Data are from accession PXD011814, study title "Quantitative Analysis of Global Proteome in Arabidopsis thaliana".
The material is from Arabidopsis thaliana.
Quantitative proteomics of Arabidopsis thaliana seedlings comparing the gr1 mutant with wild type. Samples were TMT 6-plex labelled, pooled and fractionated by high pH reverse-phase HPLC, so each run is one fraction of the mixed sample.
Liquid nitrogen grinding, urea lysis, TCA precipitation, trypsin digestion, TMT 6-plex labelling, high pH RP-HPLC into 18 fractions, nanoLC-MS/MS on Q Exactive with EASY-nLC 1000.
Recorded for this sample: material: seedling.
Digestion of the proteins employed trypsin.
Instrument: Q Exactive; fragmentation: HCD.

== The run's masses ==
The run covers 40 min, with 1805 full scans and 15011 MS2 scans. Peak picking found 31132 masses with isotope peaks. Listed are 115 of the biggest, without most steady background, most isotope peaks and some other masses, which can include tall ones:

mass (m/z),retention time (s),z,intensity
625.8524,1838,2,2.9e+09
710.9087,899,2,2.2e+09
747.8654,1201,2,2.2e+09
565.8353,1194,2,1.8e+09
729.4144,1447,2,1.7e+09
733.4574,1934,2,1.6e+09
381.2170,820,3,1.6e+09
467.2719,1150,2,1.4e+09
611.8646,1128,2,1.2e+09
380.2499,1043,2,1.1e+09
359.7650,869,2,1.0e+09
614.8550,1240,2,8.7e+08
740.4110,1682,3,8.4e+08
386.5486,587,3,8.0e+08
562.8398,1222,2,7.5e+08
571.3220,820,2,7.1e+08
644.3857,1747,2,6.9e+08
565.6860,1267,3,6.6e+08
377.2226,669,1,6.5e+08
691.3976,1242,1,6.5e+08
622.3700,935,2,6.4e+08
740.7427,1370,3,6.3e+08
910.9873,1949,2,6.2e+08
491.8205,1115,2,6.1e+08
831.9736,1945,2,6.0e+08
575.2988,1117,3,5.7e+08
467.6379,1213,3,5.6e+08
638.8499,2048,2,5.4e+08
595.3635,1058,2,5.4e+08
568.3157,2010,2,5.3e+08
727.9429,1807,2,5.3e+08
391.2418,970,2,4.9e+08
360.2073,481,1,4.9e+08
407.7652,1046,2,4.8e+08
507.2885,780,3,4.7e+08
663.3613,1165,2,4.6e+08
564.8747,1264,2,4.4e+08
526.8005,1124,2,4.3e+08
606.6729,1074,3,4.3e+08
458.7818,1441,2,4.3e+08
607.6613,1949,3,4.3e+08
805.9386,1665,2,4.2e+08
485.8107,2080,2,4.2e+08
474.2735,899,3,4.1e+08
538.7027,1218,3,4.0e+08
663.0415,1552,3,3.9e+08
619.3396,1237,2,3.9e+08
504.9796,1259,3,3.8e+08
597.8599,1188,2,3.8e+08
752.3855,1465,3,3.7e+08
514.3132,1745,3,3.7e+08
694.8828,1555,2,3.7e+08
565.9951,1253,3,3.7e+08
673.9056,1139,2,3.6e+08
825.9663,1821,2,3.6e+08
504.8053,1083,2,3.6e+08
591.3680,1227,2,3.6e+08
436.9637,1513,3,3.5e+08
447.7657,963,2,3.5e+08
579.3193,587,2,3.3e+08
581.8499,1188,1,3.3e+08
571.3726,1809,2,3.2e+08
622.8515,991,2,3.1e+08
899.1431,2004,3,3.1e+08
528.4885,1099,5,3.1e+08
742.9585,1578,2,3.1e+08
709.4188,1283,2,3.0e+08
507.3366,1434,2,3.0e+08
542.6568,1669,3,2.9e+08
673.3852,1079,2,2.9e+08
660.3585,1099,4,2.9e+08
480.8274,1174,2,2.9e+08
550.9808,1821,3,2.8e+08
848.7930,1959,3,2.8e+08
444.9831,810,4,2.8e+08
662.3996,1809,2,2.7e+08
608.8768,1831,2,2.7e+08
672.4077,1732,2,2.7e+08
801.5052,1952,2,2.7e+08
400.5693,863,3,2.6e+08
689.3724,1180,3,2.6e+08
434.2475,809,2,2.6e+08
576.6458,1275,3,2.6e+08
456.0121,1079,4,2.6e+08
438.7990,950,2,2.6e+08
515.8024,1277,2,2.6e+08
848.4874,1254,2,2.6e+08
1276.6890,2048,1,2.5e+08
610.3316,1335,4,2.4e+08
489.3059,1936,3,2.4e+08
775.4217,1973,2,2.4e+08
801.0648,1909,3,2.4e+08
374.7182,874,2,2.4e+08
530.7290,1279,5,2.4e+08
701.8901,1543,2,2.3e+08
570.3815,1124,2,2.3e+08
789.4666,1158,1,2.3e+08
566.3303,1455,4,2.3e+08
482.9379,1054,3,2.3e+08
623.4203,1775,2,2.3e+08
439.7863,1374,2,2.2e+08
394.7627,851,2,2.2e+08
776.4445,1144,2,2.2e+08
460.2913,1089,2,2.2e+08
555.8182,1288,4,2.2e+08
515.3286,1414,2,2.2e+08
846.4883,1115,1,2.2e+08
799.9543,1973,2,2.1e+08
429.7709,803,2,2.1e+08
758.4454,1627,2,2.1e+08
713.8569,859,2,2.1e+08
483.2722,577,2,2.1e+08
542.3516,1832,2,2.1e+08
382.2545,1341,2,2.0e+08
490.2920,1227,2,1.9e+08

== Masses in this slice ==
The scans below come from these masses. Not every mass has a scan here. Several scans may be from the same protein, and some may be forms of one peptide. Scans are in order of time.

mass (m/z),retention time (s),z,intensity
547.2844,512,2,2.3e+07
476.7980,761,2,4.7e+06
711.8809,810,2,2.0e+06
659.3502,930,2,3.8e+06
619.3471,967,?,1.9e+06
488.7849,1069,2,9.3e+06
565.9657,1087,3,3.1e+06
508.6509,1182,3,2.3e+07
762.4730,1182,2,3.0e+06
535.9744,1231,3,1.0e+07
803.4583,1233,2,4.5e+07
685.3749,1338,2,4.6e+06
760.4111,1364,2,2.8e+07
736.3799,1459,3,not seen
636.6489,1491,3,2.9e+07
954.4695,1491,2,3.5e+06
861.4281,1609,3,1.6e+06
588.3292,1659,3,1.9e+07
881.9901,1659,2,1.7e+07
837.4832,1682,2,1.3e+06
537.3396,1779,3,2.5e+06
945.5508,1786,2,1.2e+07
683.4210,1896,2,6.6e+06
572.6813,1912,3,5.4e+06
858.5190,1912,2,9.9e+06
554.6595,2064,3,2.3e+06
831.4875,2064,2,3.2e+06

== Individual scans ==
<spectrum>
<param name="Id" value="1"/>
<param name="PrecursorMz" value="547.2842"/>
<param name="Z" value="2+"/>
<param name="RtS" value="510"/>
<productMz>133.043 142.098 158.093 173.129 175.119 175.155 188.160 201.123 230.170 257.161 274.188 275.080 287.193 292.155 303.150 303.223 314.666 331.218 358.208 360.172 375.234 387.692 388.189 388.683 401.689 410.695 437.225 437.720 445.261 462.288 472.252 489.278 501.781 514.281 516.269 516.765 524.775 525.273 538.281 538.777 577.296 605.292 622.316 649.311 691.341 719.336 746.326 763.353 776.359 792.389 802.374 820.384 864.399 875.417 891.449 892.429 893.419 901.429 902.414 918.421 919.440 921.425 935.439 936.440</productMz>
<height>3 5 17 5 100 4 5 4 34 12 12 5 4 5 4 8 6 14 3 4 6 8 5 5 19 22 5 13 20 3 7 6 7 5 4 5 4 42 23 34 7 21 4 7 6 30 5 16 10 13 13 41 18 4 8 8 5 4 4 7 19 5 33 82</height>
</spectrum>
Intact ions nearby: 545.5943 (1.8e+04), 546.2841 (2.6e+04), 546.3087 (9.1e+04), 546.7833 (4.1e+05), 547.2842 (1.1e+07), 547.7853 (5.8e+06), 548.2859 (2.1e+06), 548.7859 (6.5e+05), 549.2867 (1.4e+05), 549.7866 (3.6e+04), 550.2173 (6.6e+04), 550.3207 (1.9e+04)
Potential peptides:
1. (tmt)-TNC(cam)NTVR, firm
Source protein: Non-specific lipid-transfer protein 2 (LTP2, Q9S7I3) (or a close relative)
Fragment ions: 175.119 -> y1 | 820.384 -> b5 | 538.777 -> prec-NH3 2+ | 230.170 -> whole tag | 719.336 -> b4 | 538.281 -> prec-H2O 2+ | 605.292 -> b3 | 445.261 -> b2 | 158.093 -> y1-NH3 | 763.353 -> y6 | 331.218 -> b1 | 792.389 -> a5 | 802.374 -> b5-H2O | 274.188 -> y2 | 257.161 -> y2-NH3 | 303.223 -> a1 | 577.296 -> a3 | 472.252 -> y4-NH3 | 649.311 -> y5 | 489.278 -> y4 | 375.234 -> y3 | 691.341 -> a4 | 173.129 -> internal TV-CO | 746.326 -> y6-NH3 | 275.080 -> internal NC(cam) | 201.123 -> internal TV | 133.043 -> imm(C(cam)) | 358.208 -> y3-NH3

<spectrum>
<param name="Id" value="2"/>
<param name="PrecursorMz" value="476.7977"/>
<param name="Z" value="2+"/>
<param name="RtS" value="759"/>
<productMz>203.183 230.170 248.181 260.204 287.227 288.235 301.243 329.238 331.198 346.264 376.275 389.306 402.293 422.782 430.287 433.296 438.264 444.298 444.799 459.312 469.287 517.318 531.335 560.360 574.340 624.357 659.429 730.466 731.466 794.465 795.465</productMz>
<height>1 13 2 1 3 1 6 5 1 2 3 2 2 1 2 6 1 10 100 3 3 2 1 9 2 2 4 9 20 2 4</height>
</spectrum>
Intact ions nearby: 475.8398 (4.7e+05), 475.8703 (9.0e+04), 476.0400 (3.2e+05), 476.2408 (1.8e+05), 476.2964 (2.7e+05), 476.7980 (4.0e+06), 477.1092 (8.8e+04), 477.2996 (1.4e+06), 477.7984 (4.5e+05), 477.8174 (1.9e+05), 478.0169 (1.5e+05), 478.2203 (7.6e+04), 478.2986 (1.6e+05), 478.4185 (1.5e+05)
Potential peptides:
1. (tmt)-AHAIVGR, speculative
Source protein: Uncharacterized protein (C24_LOCUS17377, A0A5S9XRA1), if the peptide is right
Fragment ions: 230.170 -> whole tag | 444.298 -> y4 | 438.264 -> b2

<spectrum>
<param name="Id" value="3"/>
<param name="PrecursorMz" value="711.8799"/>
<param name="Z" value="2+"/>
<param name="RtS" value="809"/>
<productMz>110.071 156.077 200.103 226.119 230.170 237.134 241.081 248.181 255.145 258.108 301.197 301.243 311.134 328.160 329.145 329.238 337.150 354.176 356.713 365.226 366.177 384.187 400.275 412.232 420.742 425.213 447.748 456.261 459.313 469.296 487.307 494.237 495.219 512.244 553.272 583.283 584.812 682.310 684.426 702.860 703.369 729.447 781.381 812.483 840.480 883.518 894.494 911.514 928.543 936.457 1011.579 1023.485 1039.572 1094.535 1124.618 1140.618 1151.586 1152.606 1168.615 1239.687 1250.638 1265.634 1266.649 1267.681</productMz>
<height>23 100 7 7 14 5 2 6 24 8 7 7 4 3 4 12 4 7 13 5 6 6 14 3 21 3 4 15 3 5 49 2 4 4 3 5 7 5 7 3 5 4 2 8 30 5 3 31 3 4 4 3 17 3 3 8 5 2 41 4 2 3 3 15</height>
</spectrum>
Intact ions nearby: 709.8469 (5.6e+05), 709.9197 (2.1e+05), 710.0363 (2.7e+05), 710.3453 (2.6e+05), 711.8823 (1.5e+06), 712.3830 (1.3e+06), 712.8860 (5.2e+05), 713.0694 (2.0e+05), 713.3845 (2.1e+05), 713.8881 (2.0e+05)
Potential peptides:
1. (tmt)-VASPQQAQEVH, firm
Source protein: Triosephosphate isomerase, chloroplastic (TIM, Q9SKP6)
Fragment ions: 156.077 -> y1 | 487.307 -> b3 | 1168.615 -> b9 | 911.514 -> b7 | 840.480 -> b6 | 255.145 -> y2 | 110.071 -> imm(H) | 1039.572 -> b8 | 1267.681 -> b10 | 400.275 -> b2 | 230.170 -> whole tag | 329.238 -> b1 | 812.483 -> a6 | 258.108 -> internal QE | 1140.618 -> a9 | 354.176 -> internal PQQ | 301.243 -> a1 | 200.103 -> internal QA | 226.119 -> internal PQ | 384.187 -> y3 | 366.177 -> y3-H2O | 237.134 -> y2-H2O | 703.369 -> prec-NH3 2+ | 682.310 -> internal PQQAQE | 1151.586 -> b9-NH3 | 469.296 -> b3-H2O | 583.283 -> y5 | 883.518 -> a7 | 936.457 -> y8 | 495.219 -> y4-NH3 | 329.145 -> internal AQE | 1239.687 -> a10 | 512.244 -> y4 | 1011.579 -> a8 | 311.134 -> internal AQE-H2O | 328.160 -> internal QQA | 894.494 -> b7-NH3 | 459.313 -> a3 | 553.272 -> internal PQQAQ | 425.213 -> internal PQQA | 1023.485 -> y9 | 494.237 -> y4-H2O

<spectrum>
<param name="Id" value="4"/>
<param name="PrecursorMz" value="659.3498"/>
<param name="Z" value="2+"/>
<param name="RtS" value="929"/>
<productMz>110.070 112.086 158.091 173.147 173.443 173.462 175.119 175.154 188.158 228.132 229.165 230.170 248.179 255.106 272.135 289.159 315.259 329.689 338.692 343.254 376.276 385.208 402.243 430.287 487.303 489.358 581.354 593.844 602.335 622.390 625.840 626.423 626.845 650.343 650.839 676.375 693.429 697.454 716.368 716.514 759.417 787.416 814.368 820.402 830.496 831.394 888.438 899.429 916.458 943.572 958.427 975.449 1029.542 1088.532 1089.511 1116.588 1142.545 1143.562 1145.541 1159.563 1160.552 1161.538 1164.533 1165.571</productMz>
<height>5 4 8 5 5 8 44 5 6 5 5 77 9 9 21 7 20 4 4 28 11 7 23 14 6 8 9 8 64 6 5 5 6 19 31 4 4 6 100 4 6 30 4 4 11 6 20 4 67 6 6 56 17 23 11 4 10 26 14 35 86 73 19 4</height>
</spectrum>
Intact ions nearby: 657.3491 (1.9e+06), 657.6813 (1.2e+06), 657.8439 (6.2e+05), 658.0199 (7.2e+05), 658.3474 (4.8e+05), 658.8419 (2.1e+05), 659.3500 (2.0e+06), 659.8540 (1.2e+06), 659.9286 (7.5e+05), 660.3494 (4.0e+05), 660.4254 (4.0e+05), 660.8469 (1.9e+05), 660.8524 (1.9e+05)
Potential peptides:
1. (tmt)-LSGDGQEINR, firm
Source protein: Oleoyl-acyl carrier protein thioesterase 1, chloroplastic (FATA, Q42561)
Fragment ions: 716.368 -> y6 | 230.170 -> whole tag | 916.458 -> b7 | 602.335 -> b4 | 975.449 -> y9 | 175.119 -> y1 | 650.839 -> prec-NH3 2+ | 787.416 -> b6 | 343.254 -> b1 | 402.243 -> y3 | 272.135 -> y2-NH3 | 315.259 -> a1 | 650.343 -> prec-H2O 2+ | 1029.542 -> b8 | 430.287 -> b2 | 158.091 -> y1-NH3 | 289.159 -> y2 | 759.417 -> a6 | 958.427 -> y9-NH3 | 487.303 -> b3 | 831.394 -> y7 | 112.086 -> imm(R-NH3) | 899.429 -> b7-NH3 | 814.368 -> y7-NH3

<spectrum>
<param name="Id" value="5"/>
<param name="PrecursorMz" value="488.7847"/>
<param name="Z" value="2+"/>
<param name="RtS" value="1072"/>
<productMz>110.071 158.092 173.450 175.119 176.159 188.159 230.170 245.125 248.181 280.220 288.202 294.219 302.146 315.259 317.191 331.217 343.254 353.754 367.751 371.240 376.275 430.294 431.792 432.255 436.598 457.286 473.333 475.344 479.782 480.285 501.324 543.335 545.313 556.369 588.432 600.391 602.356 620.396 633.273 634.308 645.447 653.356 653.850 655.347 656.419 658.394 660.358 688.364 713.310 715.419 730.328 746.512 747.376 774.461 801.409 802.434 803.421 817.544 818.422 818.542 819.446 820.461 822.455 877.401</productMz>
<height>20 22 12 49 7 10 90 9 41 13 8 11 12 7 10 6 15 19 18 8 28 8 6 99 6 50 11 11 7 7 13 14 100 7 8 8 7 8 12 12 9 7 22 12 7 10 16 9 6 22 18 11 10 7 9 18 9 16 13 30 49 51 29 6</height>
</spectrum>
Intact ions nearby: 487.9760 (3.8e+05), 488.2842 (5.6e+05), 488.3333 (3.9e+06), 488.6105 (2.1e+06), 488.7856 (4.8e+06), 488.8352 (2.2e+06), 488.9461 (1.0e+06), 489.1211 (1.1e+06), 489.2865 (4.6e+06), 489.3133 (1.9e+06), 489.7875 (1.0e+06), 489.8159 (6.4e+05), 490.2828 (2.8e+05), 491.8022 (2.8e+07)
Potential peptides:
1. (tmt)-LSDIGSR, fair
Source protein: Triphosphate tunnel metalloenzyme 3 (TTM3, Q9SIY3), if the peptide is right
Fragment ions: 545.313 -> b3 | 432.255 -> y4 | 230.170 -> whole tag | 175.119 -> y1 | 158.092 -> y1-NH3 | 715.419 -> b5 | 343.254 -> b1 | 302.146 -> y3-NH3 | 634.308 -> y6 | 658.394 -> b4 | 245.125 -> y2-NH3 | 315.259 -> a1 | 480.285 -> prec-H2O 2+ 13C | 479.782 -> prec-H2O 2+

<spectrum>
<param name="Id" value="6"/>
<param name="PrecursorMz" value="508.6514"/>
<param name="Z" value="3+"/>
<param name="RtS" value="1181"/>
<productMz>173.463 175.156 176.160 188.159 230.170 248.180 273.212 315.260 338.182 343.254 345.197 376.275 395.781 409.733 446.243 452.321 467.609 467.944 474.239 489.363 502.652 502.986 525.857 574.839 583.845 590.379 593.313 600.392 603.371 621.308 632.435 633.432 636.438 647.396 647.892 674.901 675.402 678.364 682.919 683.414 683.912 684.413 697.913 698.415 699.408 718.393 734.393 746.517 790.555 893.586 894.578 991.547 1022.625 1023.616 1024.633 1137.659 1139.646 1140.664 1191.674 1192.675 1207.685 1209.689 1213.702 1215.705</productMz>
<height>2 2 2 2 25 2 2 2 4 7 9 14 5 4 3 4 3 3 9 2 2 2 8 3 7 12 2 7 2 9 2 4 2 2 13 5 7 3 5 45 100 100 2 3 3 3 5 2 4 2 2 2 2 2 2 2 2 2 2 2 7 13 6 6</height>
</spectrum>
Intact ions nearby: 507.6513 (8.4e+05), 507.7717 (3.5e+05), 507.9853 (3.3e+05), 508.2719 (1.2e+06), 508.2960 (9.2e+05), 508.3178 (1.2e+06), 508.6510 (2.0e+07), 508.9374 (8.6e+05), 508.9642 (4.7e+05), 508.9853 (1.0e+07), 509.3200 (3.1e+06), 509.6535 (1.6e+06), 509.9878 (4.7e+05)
Potential peptides:
1. (tmt)-DEFIGK(tmt)K(tmt), firm
Source protein: Triosephosphate isomerase, chloroplastic (TIM, Q9SKP6)
Fragment ions: 230.170 -> whole tag | 376.275 -> y1 | 590.379 -> y6 2+ | 345.197 -> b1 | 621.308 -> b3 | 474.239 -> b2 | 525.857 -> y5 2+ | 395.781 -> y3 2+ | 734.393 -> b4 | 452.321 -> y4 2+ | 790.555 -> y3 | 574.839 -> b6 2+ | 446.243 -> a2 | 502.986 -> prec-H2O 3+ 13C | 502.652 -> prec-H2O 3+ | 593.313 -> a3

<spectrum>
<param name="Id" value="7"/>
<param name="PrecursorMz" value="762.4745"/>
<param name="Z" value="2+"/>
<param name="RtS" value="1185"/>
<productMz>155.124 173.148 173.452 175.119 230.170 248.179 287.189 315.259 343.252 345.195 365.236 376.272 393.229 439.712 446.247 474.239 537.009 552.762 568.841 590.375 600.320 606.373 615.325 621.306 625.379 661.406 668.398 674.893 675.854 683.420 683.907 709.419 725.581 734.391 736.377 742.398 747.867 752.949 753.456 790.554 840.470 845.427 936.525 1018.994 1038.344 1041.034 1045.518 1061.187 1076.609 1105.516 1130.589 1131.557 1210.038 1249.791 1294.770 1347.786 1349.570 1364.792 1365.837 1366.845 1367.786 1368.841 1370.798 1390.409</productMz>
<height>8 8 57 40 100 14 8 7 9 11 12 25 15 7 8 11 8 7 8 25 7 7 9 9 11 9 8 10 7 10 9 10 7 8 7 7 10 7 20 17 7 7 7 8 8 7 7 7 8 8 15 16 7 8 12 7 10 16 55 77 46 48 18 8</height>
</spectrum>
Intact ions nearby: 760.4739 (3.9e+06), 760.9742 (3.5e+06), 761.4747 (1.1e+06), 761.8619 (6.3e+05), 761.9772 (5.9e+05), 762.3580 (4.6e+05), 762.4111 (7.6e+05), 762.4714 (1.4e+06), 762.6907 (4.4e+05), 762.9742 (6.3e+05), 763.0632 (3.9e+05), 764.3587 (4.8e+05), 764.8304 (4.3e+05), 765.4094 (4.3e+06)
Same neutral mass as scan 6, at another charge and at about the same time. The peaks in common include that scan's b1, b2, b3, b4, y1, y3 and y6 2+.
Potential peptides:
1. (tmt)-DEFIGK(tmt)K(tmt), good
Source protein: Triosephosphate isomerase, chloroplastic (TIM, Q9SKP6)
Fragment ions: 230.170 -> whole tag | 376.272 -> y1 | 590.375 -> y6 2+ | 790.554 -> y3 | 345.195 -> b1 | 474.239 -> b2 | 621.306 -> b3 | 446.247 -> a2 | 734.391 -> b4

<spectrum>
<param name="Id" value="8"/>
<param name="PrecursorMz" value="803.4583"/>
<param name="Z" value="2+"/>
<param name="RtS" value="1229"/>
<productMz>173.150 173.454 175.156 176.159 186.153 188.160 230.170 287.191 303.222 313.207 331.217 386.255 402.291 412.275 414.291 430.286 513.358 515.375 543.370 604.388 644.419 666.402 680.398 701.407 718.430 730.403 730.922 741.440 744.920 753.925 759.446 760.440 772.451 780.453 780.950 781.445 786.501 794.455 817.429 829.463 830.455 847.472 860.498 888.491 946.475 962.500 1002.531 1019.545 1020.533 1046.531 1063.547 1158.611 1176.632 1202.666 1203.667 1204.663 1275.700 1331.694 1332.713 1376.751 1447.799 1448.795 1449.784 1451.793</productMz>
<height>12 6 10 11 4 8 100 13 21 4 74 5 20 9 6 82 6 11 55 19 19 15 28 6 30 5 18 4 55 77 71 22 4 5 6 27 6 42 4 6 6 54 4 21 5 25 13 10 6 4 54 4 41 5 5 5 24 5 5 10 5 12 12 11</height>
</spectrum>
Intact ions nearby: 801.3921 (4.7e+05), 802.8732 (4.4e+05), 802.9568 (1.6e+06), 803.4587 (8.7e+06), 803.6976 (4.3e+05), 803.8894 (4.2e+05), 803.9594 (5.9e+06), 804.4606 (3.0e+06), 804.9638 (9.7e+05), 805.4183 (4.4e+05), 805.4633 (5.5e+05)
Potential peptides:
1. (tmt)-TVITDENK(tmt)EV, firm
Source protein: Uncharacterized protein At5g48480 (At5g48480, Q9LV66)
Fragment ions: 230.170 -> whole tag | 430.286 -> b2 | 331.217 -> b1 | 759.446 -> b5 | 543.370 -> b3 | 744.920 -> b9 2+ | 847.472 -> y5 | 1063.547 -> y7 | 794.455 -> prec-H2O 2+ | 1176.632 -> y8 | 718.430 -> y4 | 680.398 -> b8 2+ | 962.500 -> y6 | 1275.700 -> y9 | 303.222 -> a1 | 888.491 -> b6 | 402.291 -> a2 | 644.419 -> b4 | 604.388 -> y3 | 1002.531 -> b7 | 515.375 -> a3 | 412.275 -> b2-H2O | 829.463 -> y5-H2O | 701.407 -> y4-NH3 | 860.498 -> a6 | 1158.611 -> y8-H2O | 741.440 -> b5-H2O

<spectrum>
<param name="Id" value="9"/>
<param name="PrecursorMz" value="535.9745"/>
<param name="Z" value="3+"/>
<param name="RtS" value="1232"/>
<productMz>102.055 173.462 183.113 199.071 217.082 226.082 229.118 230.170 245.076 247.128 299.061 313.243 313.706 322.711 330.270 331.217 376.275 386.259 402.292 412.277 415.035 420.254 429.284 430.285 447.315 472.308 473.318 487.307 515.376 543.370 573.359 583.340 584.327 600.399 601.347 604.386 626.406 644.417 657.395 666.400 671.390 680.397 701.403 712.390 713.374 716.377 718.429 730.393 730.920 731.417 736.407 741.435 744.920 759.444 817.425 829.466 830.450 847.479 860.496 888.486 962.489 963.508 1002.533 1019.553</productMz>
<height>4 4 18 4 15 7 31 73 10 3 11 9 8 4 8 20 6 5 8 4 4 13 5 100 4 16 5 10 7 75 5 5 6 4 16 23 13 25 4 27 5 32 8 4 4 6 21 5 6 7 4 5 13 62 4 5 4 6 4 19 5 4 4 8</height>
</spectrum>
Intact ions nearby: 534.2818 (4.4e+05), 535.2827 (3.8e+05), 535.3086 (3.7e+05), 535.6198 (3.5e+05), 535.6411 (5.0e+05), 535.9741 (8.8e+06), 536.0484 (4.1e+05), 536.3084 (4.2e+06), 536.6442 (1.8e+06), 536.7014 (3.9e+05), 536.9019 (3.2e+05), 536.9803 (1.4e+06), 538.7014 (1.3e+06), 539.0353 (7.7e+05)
The same neutral mass as scan 8, at another charge and at about the same time. Recurring here: scan 8's b6, b7, b8 2+, b9 2+, y3, y4, y5 and y6.
Potential peptides:
1. (tmt)-TVITDENK(tmt)EV, firm
Source protein: Uncharacterized protein At5g48480 (At5g48480, Q9LV66)
Fragment ions: 430.285 -> b2 | 543.370 -> b3 | 230.170 -> whole tag | 759.444 -> b5 | 680.397 -> b8 2+ | 229.118 -> y2-H2O | 644.417 -> b4 | 604.386 -> y3 | 718.429 -> y4 | 331.217 -> b1 | 888.486 -> b6 | 601.347 -> internal ENK(tmt) | 472.308 -> internal NK(tmt) | 217.082 -> internal TD | 626.406 -> b4-H2O | 744.920 -> b9 2+ | 487.307 -> internal K(tmt)E | 245.076 -> internal DE | 402.292 -> a2 | 701.403 -> y4-NH3 | 515.376 -> a3 | 847.479 -> y5 | 716.377 -> internal DENK(tmt) | 730.393 -> internal ENK(tmt)E | 583.340 -> internal ENK(tmt)-H2O | 962.489 -> y6 | 741.435 -> b5-H2O | 671.390 -> b8-H2O 2+ | 829.466 -> y5-H2O | 199.071 -> internal TD-H2O | 830.450 -> y5-NH3 | 1002.533 -> b7 | 736.407 -> b9-NH3 2+ | 102.055 -> imm(E) | 860.496 -> a6 | 412.277 -> b2-H2O | 247.128 -> y2

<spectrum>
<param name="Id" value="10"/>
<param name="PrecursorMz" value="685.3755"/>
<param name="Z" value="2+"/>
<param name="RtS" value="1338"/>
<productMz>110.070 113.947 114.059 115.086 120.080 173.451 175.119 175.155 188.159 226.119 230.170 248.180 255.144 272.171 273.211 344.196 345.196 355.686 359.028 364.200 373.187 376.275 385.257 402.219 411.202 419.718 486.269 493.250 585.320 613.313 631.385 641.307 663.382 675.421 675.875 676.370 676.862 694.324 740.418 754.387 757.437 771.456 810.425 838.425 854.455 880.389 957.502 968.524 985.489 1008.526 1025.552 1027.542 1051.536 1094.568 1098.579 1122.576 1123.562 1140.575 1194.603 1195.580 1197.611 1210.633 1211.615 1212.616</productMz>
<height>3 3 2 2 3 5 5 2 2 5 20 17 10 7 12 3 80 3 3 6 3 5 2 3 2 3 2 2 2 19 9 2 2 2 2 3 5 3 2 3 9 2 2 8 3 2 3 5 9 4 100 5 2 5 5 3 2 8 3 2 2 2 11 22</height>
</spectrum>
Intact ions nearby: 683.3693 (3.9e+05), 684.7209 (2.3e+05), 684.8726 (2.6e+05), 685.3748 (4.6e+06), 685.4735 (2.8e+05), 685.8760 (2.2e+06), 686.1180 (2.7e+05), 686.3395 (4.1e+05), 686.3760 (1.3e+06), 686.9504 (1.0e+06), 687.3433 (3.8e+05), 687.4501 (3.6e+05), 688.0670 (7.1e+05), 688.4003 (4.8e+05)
Potential peptides:
1. (tmt)-N(deam)GPNPQFLPR, firm
Source protein: Probable carotenoid cleavage dioxygenase 4, chloroplastic (CCD4, O49675)
Fragment ions: 1025.552 -> y9 | 345.196 -> b1 | 230.170 -> whole tag | 613.313 -> b4 | 255.144 -> y2-NH3 | 757.437 -> y6 | 985.489 -> b7 | 838.425 -> b6 | 272.171 -> y2 | 175.119 -> y1 | 226.119 -> internal PQ | 1098.579 -> b8 | 968.524 -> y8 | 676.862 -> prec-NH3 2+ | 1008.526 -> y9-NH3 | 373.187 -> internal PQF | 120.080 -> imm(F) | 957.502 -> a7 | 402.219 -> b2 | 676.370 -> prec-H2O 2+ | 854.455 -> y7-NH3 | 385.257 -> y3 | 585.320 -> a4 | 810.425 -> a6 | 486.269 -> internal PQFL

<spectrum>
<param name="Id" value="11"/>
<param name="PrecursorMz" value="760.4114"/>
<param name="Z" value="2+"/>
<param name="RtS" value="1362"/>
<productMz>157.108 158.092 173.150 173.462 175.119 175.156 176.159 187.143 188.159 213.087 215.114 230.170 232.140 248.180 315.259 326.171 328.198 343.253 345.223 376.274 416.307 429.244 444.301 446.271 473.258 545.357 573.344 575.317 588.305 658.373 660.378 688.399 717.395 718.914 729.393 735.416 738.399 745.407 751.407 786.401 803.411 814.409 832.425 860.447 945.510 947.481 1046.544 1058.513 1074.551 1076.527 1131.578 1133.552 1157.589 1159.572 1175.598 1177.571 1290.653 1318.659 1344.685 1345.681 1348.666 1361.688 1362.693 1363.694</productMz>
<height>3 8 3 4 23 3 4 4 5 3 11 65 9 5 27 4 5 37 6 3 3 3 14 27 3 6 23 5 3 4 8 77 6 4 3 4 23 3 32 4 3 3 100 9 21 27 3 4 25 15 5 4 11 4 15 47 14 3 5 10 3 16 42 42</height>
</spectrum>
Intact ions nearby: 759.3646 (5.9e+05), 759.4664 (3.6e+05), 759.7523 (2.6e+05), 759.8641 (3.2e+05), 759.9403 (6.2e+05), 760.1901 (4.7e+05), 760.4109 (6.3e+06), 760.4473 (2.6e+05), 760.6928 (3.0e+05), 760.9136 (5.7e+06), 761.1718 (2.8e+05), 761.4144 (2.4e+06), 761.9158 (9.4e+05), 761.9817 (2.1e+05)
Potential peptides:
1. (tmt)-LTESGDIETIGR, firm
Source protein: Probable carotenoid cleavage dioxygenase 4, chloroplastic (CCD4, O49675)
Fragment ions: 832.425 -> b6 | 688.399 -> y6 | 230.170 -> whole tag | 1177.571 -> y11 | 343.253 -> b1 | 751.407 -> prec-H2O 2+ | 315.259 -> a1 | 947.481 -> y9 | 446.271 -> y4 | 1074.551 -> b8 | 175.119 -> y1 | 573.344 -> b3 | 945.510 -> b7 | 1175.598 -> b9 | 1076.527 -> y10 | 444.301 -> b2 | 1157.589 -> b9-H2O | 215.114 -> y2-NH3 | 232.140 -> y2 | 860.447 -> y8 | 660.378 -> b4 | 158.092 -> y1-NH3 | 345.223 -> y3 | 717.395 -> b5 | 575.317 -> y5 | 328.198 -> y3-NH3 | 1058.513 -> y10-H2O | 786.401 -> y7-NH3 | 416.307 -> a2 | 429.244 -> y4-NH3 | 157.108 -> y1-H2O | 814.409 -> b6-H2O

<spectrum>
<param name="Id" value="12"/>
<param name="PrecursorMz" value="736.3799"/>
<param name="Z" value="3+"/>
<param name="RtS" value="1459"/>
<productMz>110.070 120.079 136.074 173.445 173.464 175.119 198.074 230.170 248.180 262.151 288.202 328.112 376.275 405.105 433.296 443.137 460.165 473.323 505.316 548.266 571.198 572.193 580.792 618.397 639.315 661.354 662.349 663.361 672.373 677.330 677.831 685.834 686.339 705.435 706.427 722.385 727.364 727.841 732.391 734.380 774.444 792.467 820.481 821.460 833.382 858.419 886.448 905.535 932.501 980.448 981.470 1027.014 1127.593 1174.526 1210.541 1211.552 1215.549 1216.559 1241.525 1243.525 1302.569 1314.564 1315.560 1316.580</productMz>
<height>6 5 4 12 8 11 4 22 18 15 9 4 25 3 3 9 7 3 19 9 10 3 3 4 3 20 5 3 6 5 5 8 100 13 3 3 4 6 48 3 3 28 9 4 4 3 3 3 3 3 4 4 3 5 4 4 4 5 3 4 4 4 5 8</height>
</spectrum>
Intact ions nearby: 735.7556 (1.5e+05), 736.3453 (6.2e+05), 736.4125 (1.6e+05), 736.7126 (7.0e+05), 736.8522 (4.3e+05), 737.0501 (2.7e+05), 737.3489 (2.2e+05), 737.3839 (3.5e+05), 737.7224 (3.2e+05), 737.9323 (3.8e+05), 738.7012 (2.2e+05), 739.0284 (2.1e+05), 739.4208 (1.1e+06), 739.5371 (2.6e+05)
Potential peptides:
1. (tmt)-C(cam)SAIAPDDDQISSLEK(tmt), firm
Source protein: BRISC and BRCA1-A complex member 2 (MDH9.17, Q5XF81)
Fragment ions: 732.391 -> b5 | 792.467 -> y5 | 376.275 -> y1 | 230.170 -> whole tag | 661.354 -> b4 | 505.316 -> y2 | 705.435 -> y4 | 571.198 -> internal PDDDQ | 443.137 -> internal PDDD | 548.266 -> b3 | 1174.526 -> b9 | 1302.569 -> b10 | 618.397 -> y3 | 328.112 -> internal PDD | 905.535 -> y6 | 774.444 -> y5-H2O

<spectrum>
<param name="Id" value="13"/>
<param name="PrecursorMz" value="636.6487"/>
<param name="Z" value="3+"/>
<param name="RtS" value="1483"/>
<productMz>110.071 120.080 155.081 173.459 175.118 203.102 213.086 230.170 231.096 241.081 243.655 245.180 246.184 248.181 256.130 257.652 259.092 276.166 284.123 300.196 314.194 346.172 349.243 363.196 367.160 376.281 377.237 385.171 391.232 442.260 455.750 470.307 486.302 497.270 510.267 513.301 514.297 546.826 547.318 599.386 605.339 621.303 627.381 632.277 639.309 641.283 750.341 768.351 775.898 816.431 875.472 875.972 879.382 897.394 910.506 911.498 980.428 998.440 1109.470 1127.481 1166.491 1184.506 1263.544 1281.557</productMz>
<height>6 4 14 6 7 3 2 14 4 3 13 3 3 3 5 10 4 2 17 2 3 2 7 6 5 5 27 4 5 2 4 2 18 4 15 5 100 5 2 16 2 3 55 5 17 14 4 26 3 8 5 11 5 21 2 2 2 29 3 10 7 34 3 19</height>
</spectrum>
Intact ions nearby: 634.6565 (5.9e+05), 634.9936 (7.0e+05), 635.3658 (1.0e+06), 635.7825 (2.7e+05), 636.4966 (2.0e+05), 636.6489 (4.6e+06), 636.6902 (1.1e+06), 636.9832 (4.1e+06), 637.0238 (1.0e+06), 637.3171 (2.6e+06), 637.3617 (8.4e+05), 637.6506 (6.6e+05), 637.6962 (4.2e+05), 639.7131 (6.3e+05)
Potential peptides:
1. (tmt)-FHLPGETEEEFSTR, firm
Source protein: Gamma-aminobutyrate transaminase POP2, mitochondrial (POP2, Q94CE5)
Fragment ions: 514.297 -> b2 | 627.381 -> b3 | 1184.506 -> y10 | 998.440 -> y8 | 377.237 -> b1 | 768.351 -> y6 | 897.394 -> y7 | 1281.557 -> y11 | 486.302 -> a2 | 284.123 -> internal PGE | 639.309 -> y5 | 599.386 -> a3 | 510.267 -> y4 | 155.081 -> internal PG | 641.283 -> y11 2+ | 230.170 -> whole tag | 257.652 -> b2 2+ | 1127.481 -> y9 | 1166.491 -> y10-H2O | 349.243 -> a1 | 175.118 -> y1 | 363.196 -> y3 | 110.071 -> imm(H) | 391.232 -> b5 2+ | 632.277 -> y11-H2O 2+ | 879.382 -> y7-H2O | 455.750 -> b6 2+ | 231.096 -> internal ET | 120.080 -> imm(F) | 385.171 -> internal PGET | 750.341 -> y6-H2O | 497.270 -> b7-H2O 2+ | 259.092 -> internal EE | 1263.544 -> y11-H2O | 1109.470 -> y9-H2O | 314.194 -> b3 2+ | 621.303 -> y5-H2O | 203.102 -> internal ET-CO | 241.081 -> internal EE-H2O | 980.428 -> y8-H2O | 276.166 -> y2 | 346.172 -> y3-NH3 | 910.506 -> b6 | 213.086 -> internal ET-H2O

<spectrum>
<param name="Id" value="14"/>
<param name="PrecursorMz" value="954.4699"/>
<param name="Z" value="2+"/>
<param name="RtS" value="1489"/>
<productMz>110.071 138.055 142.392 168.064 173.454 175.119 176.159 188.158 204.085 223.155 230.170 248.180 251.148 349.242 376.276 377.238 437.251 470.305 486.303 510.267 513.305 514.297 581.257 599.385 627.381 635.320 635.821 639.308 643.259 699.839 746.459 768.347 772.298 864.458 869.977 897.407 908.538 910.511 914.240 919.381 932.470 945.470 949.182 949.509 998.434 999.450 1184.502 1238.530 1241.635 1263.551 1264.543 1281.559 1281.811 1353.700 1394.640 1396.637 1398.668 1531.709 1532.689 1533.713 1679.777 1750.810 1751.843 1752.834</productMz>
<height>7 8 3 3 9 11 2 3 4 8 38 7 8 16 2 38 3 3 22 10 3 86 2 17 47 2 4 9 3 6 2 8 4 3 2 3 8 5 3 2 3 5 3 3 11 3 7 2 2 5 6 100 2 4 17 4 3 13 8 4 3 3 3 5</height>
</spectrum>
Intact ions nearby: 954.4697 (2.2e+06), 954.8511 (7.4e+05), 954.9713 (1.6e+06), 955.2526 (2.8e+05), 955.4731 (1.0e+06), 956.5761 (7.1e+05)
Same neutral mass as scan 13, at another charge and at about the same time. Recurring here: that scan's b3, y1, y4, y5, y6, y8, y10 and y11.
Potential peptides:
1. (tmt)-FHLPGETEEEFSTR, firm
Source protein: Gamma-aminobutyrate transaminase POP2, mitochondrial (POP2, Q94CE5)
Fragment ions: 1281.559 -> y11 | 514.297 -> b2 | 627.381 -> b3 | 230.170 -> whole tag | 377.238 -> b1 | 486.303 -> a2 | 599.385 -> a3 | 1394.640 -> y12 | 349.242 -> a1 | 1531.709 -> y13 | 175.119 -> y1 | 998.434 -> y8 | 510.267 -> y4 | 639.308 -> y5 | 768.347 -> y6 | 223.155 -> internal HL-CO | 251.148 -> internal HL | 110.071 -> imm(H) | 1184.502 -> y10 | 1264.543 -> y11-NH3 | 699.839 -> b10 2+ | 1263.551 -> y11-H2O | 945.470 -> prec-H2O 2+ | 1398.668 -> b10 | 643.259 -> internal PGETEE | 635.320 -> b9 2+

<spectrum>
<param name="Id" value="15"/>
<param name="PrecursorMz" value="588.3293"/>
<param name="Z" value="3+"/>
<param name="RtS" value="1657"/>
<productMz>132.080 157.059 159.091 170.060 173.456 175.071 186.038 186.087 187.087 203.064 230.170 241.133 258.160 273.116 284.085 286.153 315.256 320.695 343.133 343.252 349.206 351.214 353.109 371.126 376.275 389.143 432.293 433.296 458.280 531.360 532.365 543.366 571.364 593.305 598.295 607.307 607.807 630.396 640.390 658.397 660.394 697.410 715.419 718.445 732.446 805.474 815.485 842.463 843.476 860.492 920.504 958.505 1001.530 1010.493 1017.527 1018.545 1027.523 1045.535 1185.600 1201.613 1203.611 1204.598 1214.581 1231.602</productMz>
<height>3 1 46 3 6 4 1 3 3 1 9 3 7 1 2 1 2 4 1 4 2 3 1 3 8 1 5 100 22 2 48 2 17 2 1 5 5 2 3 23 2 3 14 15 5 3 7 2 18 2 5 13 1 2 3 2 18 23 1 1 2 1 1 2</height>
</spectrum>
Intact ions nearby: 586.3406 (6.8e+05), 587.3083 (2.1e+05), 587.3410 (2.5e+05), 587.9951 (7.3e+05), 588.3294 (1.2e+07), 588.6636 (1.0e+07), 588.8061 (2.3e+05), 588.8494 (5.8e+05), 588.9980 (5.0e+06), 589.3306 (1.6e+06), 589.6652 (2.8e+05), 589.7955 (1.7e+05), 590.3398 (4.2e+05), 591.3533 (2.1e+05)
Potential peptides:
1. (tmt)-IDISGQN(deam)SWVGK(tmt), firm
Source protein: Triosephosphate isomerase, chloroplastic (TIM, Q9SKP6)
Fragment ions: 433.296 -> y2 | 532.365 -> y3 | 159.091 -> imm(W) | 658.397 -> b4 | 1045.535 -> b8 | 458.280 -> b2 | 1027.523 -> b8-H2O | 843.476 -> b6 | 571.364 -> b3 | 718.445 -> y4 | 715.419 -> b5 | 958.505 -> b7 | 230.170 -> whole tag | 376.275 -> y1 | 258.160 -> internal WV-CO | 815.485 -> a6 | 920.504 -> y6 | 343.252 -> b1 | 175.071 -> internal N(deam)S-CO | 186.087 -> internal GQ | 640.390 -> b4-H2O | 805.474 -> y5 | 351.214 -> y4-NH3 2+ | 697.410 -> b5-H2O | 543.366 -> a3 | 315.256 -> a1 | 286.153 -> internal WV | 203.064 -> internal N(deam)S | 1214.581 -> b9-NH3 | 389.143 -> internal N(deam)SW

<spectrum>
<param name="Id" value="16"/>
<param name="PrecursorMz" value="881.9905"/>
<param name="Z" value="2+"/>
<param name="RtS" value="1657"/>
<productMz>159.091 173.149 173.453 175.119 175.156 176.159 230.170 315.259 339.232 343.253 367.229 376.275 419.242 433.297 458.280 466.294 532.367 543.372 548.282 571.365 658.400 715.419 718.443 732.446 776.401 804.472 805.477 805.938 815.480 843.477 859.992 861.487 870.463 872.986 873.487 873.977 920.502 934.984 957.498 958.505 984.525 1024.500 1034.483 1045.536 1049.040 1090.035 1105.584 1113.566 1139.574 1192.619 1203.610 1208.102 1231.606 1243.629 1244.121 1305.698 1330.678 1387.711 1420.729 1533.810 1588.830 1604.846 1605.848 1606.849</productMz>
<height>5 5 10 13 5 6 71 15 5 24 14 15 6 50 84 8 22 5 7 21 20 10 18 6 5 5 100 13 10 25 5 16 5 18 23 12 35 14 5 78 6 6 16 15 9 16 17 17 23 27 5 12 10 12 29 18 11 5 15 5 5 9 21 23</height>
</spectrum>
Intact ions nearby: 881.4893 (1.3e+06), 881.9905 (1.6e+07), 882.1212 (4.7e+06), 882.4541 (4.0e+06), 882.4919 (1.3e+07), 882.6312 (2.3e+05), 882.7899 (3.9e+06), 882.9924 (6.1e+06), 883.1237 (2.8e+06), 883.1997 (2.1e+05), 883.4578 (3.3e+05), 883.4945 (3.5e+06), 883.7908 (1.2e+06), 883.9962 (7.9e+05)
The same neutral mass as scan 15, at another charge and at about the same time. Recurring here: scan 15's b7, b8, y1, y2, y3, y4, y5 and y6.
Potential peptides:
1. (tmt)-IDISGQN(deam)SWVGK(tmt), firm
Source protein: Triosephosphate isomerase, chloroplastic (TIM, Q9SKP6)
Fragment ions: 805.477 -> y5 | 458.280 -> b2 | 958.505 -> b7 | 230.170 -> whole tag | 433.297 -> y2 | 920.502 -> y6 | 1192.619 -> y9 | 843.477 -> b6 | 343.253 -> b1 | 873.487 -> prec-H2O 2+ 13C | 532.367 -> y3 | 571.365 -> b3 | 658.400 -> b4 | 1305.698 -> y10 | 872.986 -> prec-H2O 2+ | 718.443 -> y4 | 1105.584 -> y8 | 315.259 -> a1 | 1045.536 -> b8 | 1420.729 -> y11 | 376.275 -> y1 | 1330.678 -> b10 | 1231.606 -> b9 | 715.419 -> b5 | 815.480 -> a6 | 159.091 -> imm(W) | 543.372 -> a3 | 1387.711 -> b11

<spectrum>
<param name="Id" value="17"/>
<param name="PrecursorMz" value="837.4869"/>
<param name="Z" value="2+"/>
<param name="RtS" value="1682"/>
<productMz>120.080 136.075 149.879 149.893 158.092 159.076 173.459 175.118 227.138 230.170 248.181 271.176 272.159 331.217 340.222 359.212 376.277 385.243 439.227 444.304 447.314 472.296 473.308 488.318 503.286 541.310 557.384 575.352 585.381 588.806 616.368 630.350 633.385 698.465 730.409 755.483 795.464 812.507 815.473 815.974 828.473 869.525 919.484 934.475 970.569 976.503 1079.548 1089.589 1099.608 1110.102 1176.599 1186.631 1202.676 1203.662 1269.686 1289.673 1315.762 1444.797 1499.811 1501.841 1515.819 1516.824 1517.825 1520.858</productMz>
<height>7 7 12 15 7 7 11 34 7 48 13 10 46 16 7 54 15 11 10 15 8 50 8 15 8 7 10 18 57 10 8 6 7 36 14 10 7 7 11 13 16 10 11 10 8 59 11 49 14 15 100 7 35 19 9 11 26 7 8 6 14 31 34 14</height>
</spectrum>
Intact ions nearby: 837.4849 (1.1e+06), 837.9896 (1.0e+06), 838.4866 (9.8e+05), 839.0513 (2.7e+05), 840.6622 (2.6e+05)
Potential peptides:
1. (tmt)-ELLLGGGTESTVLR, firm
Source protein: Sec20 C-terminal domain-containing protein (Q9LK13)
Fragment ions: 976.503 -> y10 | 585.381 -> b3 | 359.212 -> b1 | 472.296 -> b2 | 1089.589 -> y11 | 230.170 -> whole tag | 698.465 -> b4 | 1202.676 -> y12 | 175.118 -> y1 | 1315.762 -> y13 | 575.352 -> y5 | 331.217 -> a1 | 828.473 -> prec-H2O 2+ | 488.318 -> y4 | 444.304 -> a2 | 1099.608 -> b9 | 919.484 -> y9 | 869.525 -> b7 | 557.384 -> a3 | 755.483 -> b5 | 271.176 -> y2-NH3 | 1269.686 -> b11-H2O | 970.569 -> b8 | 158.092 -> y1-NH3 | 812.507 -> b6 | 159.076 -> internal GT

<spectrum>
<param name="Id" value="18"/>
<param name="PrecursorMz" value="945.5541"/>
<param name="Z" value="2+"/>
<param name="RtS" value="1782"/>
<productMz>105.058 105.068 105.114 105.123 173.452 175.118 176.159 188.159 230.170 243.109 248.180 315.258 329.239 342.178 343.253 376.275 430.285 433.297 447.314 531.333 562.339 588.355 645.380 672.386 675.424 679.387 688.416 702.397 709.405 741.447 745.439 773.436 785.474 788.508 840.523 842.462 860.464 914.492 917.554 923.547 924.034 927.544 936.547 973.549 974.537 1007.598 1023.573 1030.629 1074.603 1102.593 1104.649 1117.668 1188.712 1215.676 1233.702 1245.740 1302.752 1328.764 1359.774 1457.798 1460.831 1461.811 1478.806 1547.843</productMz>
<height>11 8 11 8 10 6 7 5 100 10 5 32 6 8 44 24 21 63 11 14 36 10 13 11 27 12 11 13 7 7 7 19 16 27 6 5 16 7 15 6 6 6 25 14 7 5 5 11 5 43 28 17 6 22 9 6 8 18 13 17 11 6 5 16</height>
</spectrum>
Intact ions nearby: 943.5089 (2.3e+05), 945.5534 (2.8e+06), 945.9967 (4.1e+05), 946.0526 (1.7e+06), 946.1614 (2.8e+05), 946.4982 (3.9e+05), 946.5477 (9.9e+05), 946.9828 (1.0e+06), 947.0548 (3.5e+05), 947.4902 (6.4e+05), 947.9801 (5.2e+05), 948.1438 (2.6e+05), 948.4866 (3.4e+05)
Potential peptides: unassigned

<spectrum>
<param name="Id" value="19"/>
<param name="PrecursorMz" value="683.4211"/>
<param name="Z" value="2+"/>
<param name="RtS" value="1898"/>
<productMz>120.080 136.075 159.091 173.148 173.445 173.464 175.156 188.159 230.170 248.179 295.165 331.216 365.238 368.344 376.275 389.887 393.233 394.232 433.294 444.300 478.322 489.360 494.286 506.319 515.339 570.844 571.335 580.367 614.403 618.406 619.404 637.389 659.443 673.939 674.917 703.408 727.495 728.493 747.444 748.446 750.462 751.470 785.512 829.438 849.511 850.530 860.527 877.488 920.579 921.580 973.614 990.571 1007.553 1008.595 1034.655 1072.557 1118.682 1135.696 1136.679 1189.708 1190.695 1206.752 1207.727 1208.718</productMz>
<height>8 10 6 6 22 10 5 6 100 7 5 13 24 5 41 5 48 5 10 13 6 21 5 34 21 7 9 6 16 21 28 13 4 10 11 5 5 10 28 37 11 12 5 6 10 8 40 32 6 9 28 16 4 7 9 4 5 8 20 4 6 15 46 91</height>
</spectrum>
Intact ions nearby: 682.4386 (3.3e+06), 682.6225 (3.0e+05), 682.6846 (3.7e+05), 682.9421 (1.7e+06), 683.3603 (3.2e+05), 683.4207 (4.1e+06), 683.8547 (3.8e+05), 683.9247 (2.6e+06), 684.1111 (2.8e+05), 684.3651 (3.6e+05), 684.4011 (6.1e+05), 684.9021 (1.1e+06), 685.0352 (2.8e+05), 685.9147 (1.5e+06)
Potential peptides:
1. (tmt)-YLLEELK(tmt), firm
Source protein: Serine/threonine-protein kinase BSK1-like TPR repeats domain-containing protein (AN1_LOCUS11761, A0A654F440)
Fragment ions: 230.170 -> whole tag | 393.233 -> b1 | 376.275 -> y1 | 860.527 -> y5 | 748.446 -> b4 | 506.319 -> b2 | 877.488 -> b5 | 619.404 -> b3 | 747.444 -> y4 | 973.614 -> y6 | 365.238 -> a1 | 489.360 -> y2 | 618.406 -> y3 | 990.571 -> b6 | 674.917 -> prec-NH3 2+ | 136.075 -> imm(Y) | 478.322 -> a2
Likely also present: (tmt)-TLAVLGFGK(tmt)/2 at m/z 682.44, with 433.294 -> y2 | 444.300 -> b2 | 515.339 -> b3 | 580.367 -> y3 | 637.389 -> y4 | 727.495 -> b5 | 920.579 -> y7

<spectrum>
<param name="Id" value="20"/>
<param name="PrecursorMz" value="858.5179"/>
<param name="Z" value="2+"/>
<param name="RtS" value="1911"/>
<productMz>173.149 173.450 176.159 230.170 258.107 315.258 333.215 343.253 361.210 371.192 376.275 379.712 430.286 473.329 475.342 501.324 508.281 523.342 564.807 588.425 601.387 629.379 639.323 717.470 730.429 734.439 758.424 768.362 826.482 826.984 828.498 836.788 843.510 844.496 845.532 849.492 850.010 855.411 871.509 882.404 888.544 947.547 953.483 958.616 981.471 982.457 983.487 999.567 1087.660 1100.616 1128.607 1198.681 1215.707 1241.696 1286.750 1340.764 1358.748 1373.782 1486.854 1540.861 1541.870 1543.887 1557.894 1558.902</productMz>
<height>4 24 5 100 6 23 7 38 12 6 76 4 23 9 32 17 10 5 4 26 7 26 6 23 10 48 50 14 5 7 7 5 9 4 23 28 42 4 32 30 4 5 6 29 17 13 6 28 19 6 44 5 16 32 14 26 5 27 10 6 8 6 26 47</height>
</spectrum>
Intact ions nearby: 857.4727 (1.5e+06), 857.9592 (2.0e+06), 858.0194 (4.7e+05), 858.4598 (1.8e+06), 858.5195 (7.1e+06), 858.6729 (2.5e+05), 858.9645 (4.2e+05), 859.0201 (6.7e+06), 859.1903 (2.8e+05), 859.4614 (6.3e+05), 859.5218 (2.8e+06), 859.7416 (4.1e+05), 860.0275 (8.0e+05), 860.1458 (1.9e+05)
Potential peptides:
1. (tmt)-LSAQELQELVK(tmt), firm
Source protein: Thioredoxin-like protein CITRX, chloroplastic (CITRX, Q9M7X9)
Fragment ions: 230.170 -> whole tag | 376.275 -> y1 | 758.424 -> b5 | 1128.607 -> b8 | 850.010 -> prec-NH3 2+ | 343.253 -> b1 | 871.509 -> b6 | 475.342 -> y2 | 1241.696 -> b9 | 958.616 -> y6 | 999.567 -> b7 | 1373.782 -> y10 | 588.425 -> y3 | 629.379 -> b4 | 1340.764 -> b10 | 845.532 -> y5 | 717.470 -> y4 | 430.286 -> b2 | 315.258 -> a1 | 1087.660 -> y7 | 501.324 -> b3 | 1215.707 -> y8 | 1286.750 -> y9 | 730.429 -> a5 | 843.510 -> a6 | 473.329 -> a3 | 601.387 -> a4 | 828.498 -> y5-NH3 | 371.192 -> internal QEL | 1100.616 -> a8 | 258.107 -> internal QE | 1198.681 -> y8-NH3
Likely also present: (tmt)-MFMENVPNFK(tmt)/2 at m/z 857.96, with 508.281 -> b2 | 523.342 -> y2 | 639.323 -> b3 | 734.439 -> y4 | 768.362 -> b4 | 882.404 -> b5 | 947.547 -> y6 | 981.471 -> b6

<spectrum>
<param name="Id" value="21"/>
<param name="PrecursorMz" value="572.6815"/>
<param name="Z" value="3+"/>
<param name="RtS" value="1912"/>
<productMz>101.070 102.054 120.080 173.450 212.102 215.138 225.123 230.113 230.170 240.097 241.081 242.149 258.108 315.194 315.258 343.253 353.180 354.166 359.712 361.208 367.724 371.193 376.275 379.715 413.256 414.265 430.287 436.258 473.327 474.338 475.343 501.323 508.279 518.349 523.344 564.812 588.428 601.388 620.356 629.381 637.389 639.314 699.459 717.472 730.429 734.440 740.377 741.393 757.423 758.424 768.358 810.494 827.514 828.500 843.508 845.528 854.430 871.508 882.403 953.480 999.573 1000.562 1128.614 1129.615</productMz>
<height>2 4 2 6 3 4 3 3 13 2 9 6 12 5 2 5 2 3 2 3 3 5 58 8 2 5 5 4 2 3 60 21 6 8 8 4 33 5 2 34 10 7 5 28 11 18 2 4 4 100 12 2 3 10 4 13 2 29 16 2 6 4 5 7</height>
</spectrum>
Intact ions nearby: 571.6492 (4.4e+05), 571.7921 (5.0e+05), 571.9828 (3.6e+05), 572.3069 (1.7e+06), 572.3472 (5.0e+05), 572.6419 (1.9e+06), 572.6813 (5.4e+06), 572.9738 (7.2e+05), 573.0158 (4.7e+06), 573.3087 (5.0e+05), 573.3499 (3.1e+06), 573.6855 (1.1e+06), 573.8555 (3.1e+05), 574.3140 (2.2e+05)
The same neutral mass as scan 20, in a different charge state and at about the same time. Recurring here: scan 20's b6, b7, b8, y1, y2, y3, y4 and y5.
Potential peptides:
1. (tmt)-LSAQELQELVK(tmt), firm
Source protein: Thioredoxin-like protein CITRX, chloroplastic (CITRX, Q9M7X9)
Fragment ions: 758.424 -> b5 | 475.343 -> y2 | 376.275 -> y1 | 629.381 -> b4 | 588.428 -> y3 | 871.508 -> b6 | 717.472 -> y4 | 501.323 -> b3 | 230.170 -> whole tag | 845.528 -> y5 | 258.108 -> internal QE | 730.429 -> a5 | 828.500 -> y5-NH3 | 1129.615 -> b8 13C | 242.149 -> internal LQ | 999.573 -> b7 | 601.388 -> a4 | 1128.614 -> b8 | 430.287 -> b2 | 414.265 -> y5-H2O 2+ | 343.253 -> b1 | 371.193 -> internal QEL | 699.459 -> y4-H2O | 741.393 -> b5-NH3 | 102.054 -> imm(E) | 843.508 -> a6 | 230.113 -> internal QE-CO | 827.514 -> y5-H2O | 101.070 -> imm(Q) | 473.327 -> a3 | 240.097 -> internal QE-H2O | 353.180 -> internal QEL-H2O | 315.258 -> a1
Likely also present: (tmt)-MFMENVPNFK(tmt)/3 at m/z 572.31, with 508.279 -> b2 | 523.344 -> y2 | 637.389 -> y3 | 639.314 -> b3 | 734.440 -> y4 | 768.358 -> b4 | 882.403 -> b5

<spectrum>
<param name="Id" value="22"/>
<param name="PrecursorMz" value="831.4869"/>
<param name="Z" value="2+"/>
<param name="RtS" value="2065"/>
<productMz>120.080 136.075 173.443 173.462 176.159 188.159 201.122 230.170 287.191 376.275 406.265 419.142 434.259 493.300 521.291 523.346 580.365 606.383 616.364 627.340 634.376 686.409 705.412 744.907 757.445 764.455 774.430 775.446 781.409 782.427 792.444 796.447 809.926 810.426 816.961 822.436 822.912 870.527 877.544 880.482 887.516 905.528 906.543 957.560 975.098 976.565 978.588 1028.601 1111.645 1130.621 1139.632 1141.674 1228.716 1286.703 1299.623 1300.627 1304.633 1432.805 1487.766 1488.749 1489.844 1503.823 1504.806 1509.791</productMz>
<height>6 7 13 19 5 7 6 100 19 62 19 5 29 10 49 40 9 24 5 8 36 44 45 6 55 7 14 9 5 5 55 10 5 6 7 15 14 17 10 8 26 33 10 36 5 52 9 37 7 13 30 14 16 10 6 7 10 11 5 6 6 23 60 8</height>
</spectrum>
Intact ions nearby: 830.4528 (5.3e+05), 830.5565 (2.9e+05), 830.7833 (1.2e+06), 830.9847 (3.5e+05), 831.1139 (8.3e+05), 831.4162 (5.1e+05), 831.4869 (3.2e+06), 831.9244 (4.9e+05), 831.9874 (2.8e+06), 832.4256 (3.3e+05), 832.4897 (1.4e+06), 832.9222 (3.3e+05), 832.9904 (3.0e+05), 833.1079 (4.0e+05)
Potential peptides:
1. (tmt)-GFSIASIAYFK(tmt), firm
Source protein: Stress-response A/B barrel domain-containing protein UP3 (UP3, Q9SIP1)
Fragment ions: 230.170 -> whole tag | 376.275 -> y1 | 757.445 -> y4 | 792.444 -> b6 | 976.565 -> b8 | 521.291 -> b3 | 705.412 -> b5 | 686.409 -> y3 | 523.346 -> y2 | 1028.601 -> y7 | 634.376 -> b4 | 957.560 -> y6 | 905.528 -> b7 | 1139.632 -> b9 | 434.259 -> b2 | 887.516 -> b7-H2O | 606.383 -> a4 | 287.191 -> b1 | 406.265 -> a2 | 870.527 -> y5 | 1228.716 -> y9 | 774.430 -> b6-H2O | 1141.674 -> y8 | 1286.703 -> b10 | 493.300 -> a3 | 136.075 -> imm(Y) | 120.080 -> imm(F) | 201.122 -> internal SI | 616.364 -> b4-H2O

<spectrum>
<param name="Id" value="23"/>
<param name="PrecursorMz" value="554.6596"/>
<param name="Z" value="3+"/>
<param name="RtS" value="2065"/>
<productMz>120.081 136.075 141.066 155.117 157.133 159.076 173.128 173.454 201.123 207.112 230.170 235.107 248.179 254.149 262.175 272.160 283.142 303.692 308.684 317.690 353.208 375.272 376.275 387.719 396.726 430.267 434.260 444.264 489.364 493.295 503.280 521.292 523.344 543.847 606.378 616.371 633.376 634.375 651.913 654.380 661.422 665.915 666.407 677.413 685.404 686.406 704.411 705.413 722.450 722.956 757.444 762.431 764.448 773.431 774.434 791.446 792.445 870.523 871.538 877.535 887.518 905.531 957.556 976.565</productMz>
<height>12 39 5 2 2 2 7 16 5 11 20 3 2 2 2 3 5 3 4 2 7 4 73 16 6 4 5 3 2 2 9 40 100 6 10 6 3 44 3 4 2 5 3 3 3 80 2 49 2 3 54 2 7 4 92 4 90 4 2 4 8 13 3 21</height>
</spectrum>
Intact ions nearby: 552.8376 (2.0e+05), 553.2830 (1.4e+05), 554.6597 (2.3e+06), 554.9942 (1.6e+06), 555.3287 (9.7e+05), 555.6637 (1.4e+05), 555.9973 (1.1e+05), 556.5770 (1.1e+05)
Same neutral mass as scan 22, at another charge and at about the same time. Shared peaks include scan 22's b7, b8, y1, y2, y3, y4, y5 and y6.
Potential peptides:
1. (tmt)-GFSIASIAYFK(tmt), firm
Source protein: Stress-response A/B barrel domain-containing protein UP3 (UP3, Q9SIP1)
Fragment ions: 523.344 -> y2 | 774.434 -> b6-H2O | 792.445 -> b6 | 686.406 -> y3 | 376.275 -> y1 | 757.444 -> y4 | 705.413 -> b5 | 634.375 -> b4 | 521.292 -> b3 | 136.075 -> imm(Y) | 976.565 -> b8 | 230.170 -> whole tag | 905.531 -> b7 | 120.081 -> imm(F) | 207.112 -> internal FS-CO | 606.378 -> a4 | 503.280 -> b3-H2O | 887.518 -> b7-H2O | 173.128 -> internal SI-CO | 764.448 -> a6 | 434.260 -> b2 | 201.123 -> internal SI | 141.066 -> internal AS-H2O | 877.535 -> a7 | 870.523 -> y5 | 235.107 -> internal FS | 957.556 -> y6 | 272.160 -> internal SIA | 677.413 -> a5 | 493.295 -> a3 | 262.175 -> y2 2+ | 254.149 -> internal SIA-H2O | 159.076 -> internal AS

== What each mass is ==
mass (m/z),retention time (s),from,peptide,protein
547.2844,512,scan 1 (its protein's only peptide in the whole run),(tmt)-TNC(cam)NTVR,LTP2 (or a close relative) (rests on one peptide)
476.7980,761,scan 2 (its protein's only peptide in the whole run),(tmt)-AHAIVGR (only a guess),"Uncharacterized protein (A0A5S9XRA1), if the peptide is right (rests on one peptide)"
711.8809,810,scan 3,(tmt)-VASPQQAQEVH,TIM
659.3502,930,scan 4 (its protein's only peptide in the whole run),(tmt)-LSGDGQEINR,FATA (rests on one peptide)
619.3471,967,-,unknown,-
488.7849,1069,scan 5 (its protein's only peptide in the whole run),(tmt)-LSDIGSR (uncertain),"TTM3, if the peptide is right (rests on one peptide)"
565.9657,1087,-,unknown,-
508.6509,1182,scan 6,(tmt)-DEFIGK(tmt)K(tmt),TIM
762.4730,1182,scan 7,(tmt)-DEFIGK(tmt)K(tmt),TIM
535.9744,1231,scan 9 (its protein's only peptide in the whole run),(tmt)-TVITDENK(tmt)EV,At5g48480 (rests on one peptide)
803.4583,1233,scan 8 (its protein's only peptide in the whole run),(tmt)-TVITDENK(tmt)EV,At5g48480 (rests on one peptide)
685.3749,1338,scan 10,(tmt)-N(deam)GPNPQFLPR,CCD4
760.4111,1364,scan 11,(tmt)-LTESGDIETIGR,CCD4
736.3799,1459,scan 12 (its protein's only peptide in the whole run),(tmt)-C(cam)SAIAPDDDQISSLEK(tmt),MDH9.17 (rests on one peptide)
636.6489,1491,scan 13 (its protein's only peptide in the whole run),(tmt)-FHLPGETEEEFSTR,POP2 (rests on one peptide)
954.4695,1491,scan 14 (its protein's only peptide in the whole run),(tmt)-FHLPGETEEEFSTR,POP2 (rests on one peptide)
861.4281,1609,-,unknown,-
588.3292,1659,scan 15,(tmt)-IDISGQN(deam)SWVGK(tmt),TIM
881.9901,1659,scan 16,(tmt)-IDISGQN(deam)SWVGK(tmt),TIM
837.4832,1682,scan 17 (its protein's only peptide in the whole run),(tmt)-ELLLGGGTESTVLR,Sec20 C-terminal domain-containing protein (Q9LK13) (rests on one peptide)
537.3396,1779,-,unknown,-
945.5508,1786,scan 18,unknown,-
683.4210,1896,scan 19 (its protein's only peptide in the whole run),(tmt)-YLLEELK(tmt),Serine/threonine-protein kinase BSK1-like TPR repeats domain-containing protein (A0A654F440) (rests on one peptide)
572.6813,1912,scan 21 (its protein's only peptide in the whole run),(tmt)-LSAQELQELVK(tmt),CITRX (rests on one peptide)
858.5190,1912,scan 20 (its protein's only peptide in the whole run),(tmt)-LSAQELQELVK(tmt),CITRX (rests on one peptide)
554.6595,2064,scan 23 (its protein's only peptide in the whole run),(tmt)-GFSIASIAYFK(tmt),UP3 (rests on one peptide)
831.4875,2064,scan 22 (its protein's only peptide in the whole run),(tmt)-GFSIASIAYFK(tmt),UP3 (rests on one peptide)

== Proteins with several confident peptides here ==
- Scans 3, 6, 7, 15 and 16: 3 peptides of Triosephosphate isomerase, chloroplastic (TIM, Q9SKP6). These scans cover residues 119-130, 166-172 and 235-245 of its 315 residues.
- Scans 10 and 11: 2 peptides of Probable carotenoid cleavage dioxygenase 4, chloroplastic (CCD4, O49675). These scans cover residues 145-154 and 262-273 of its 595 residues.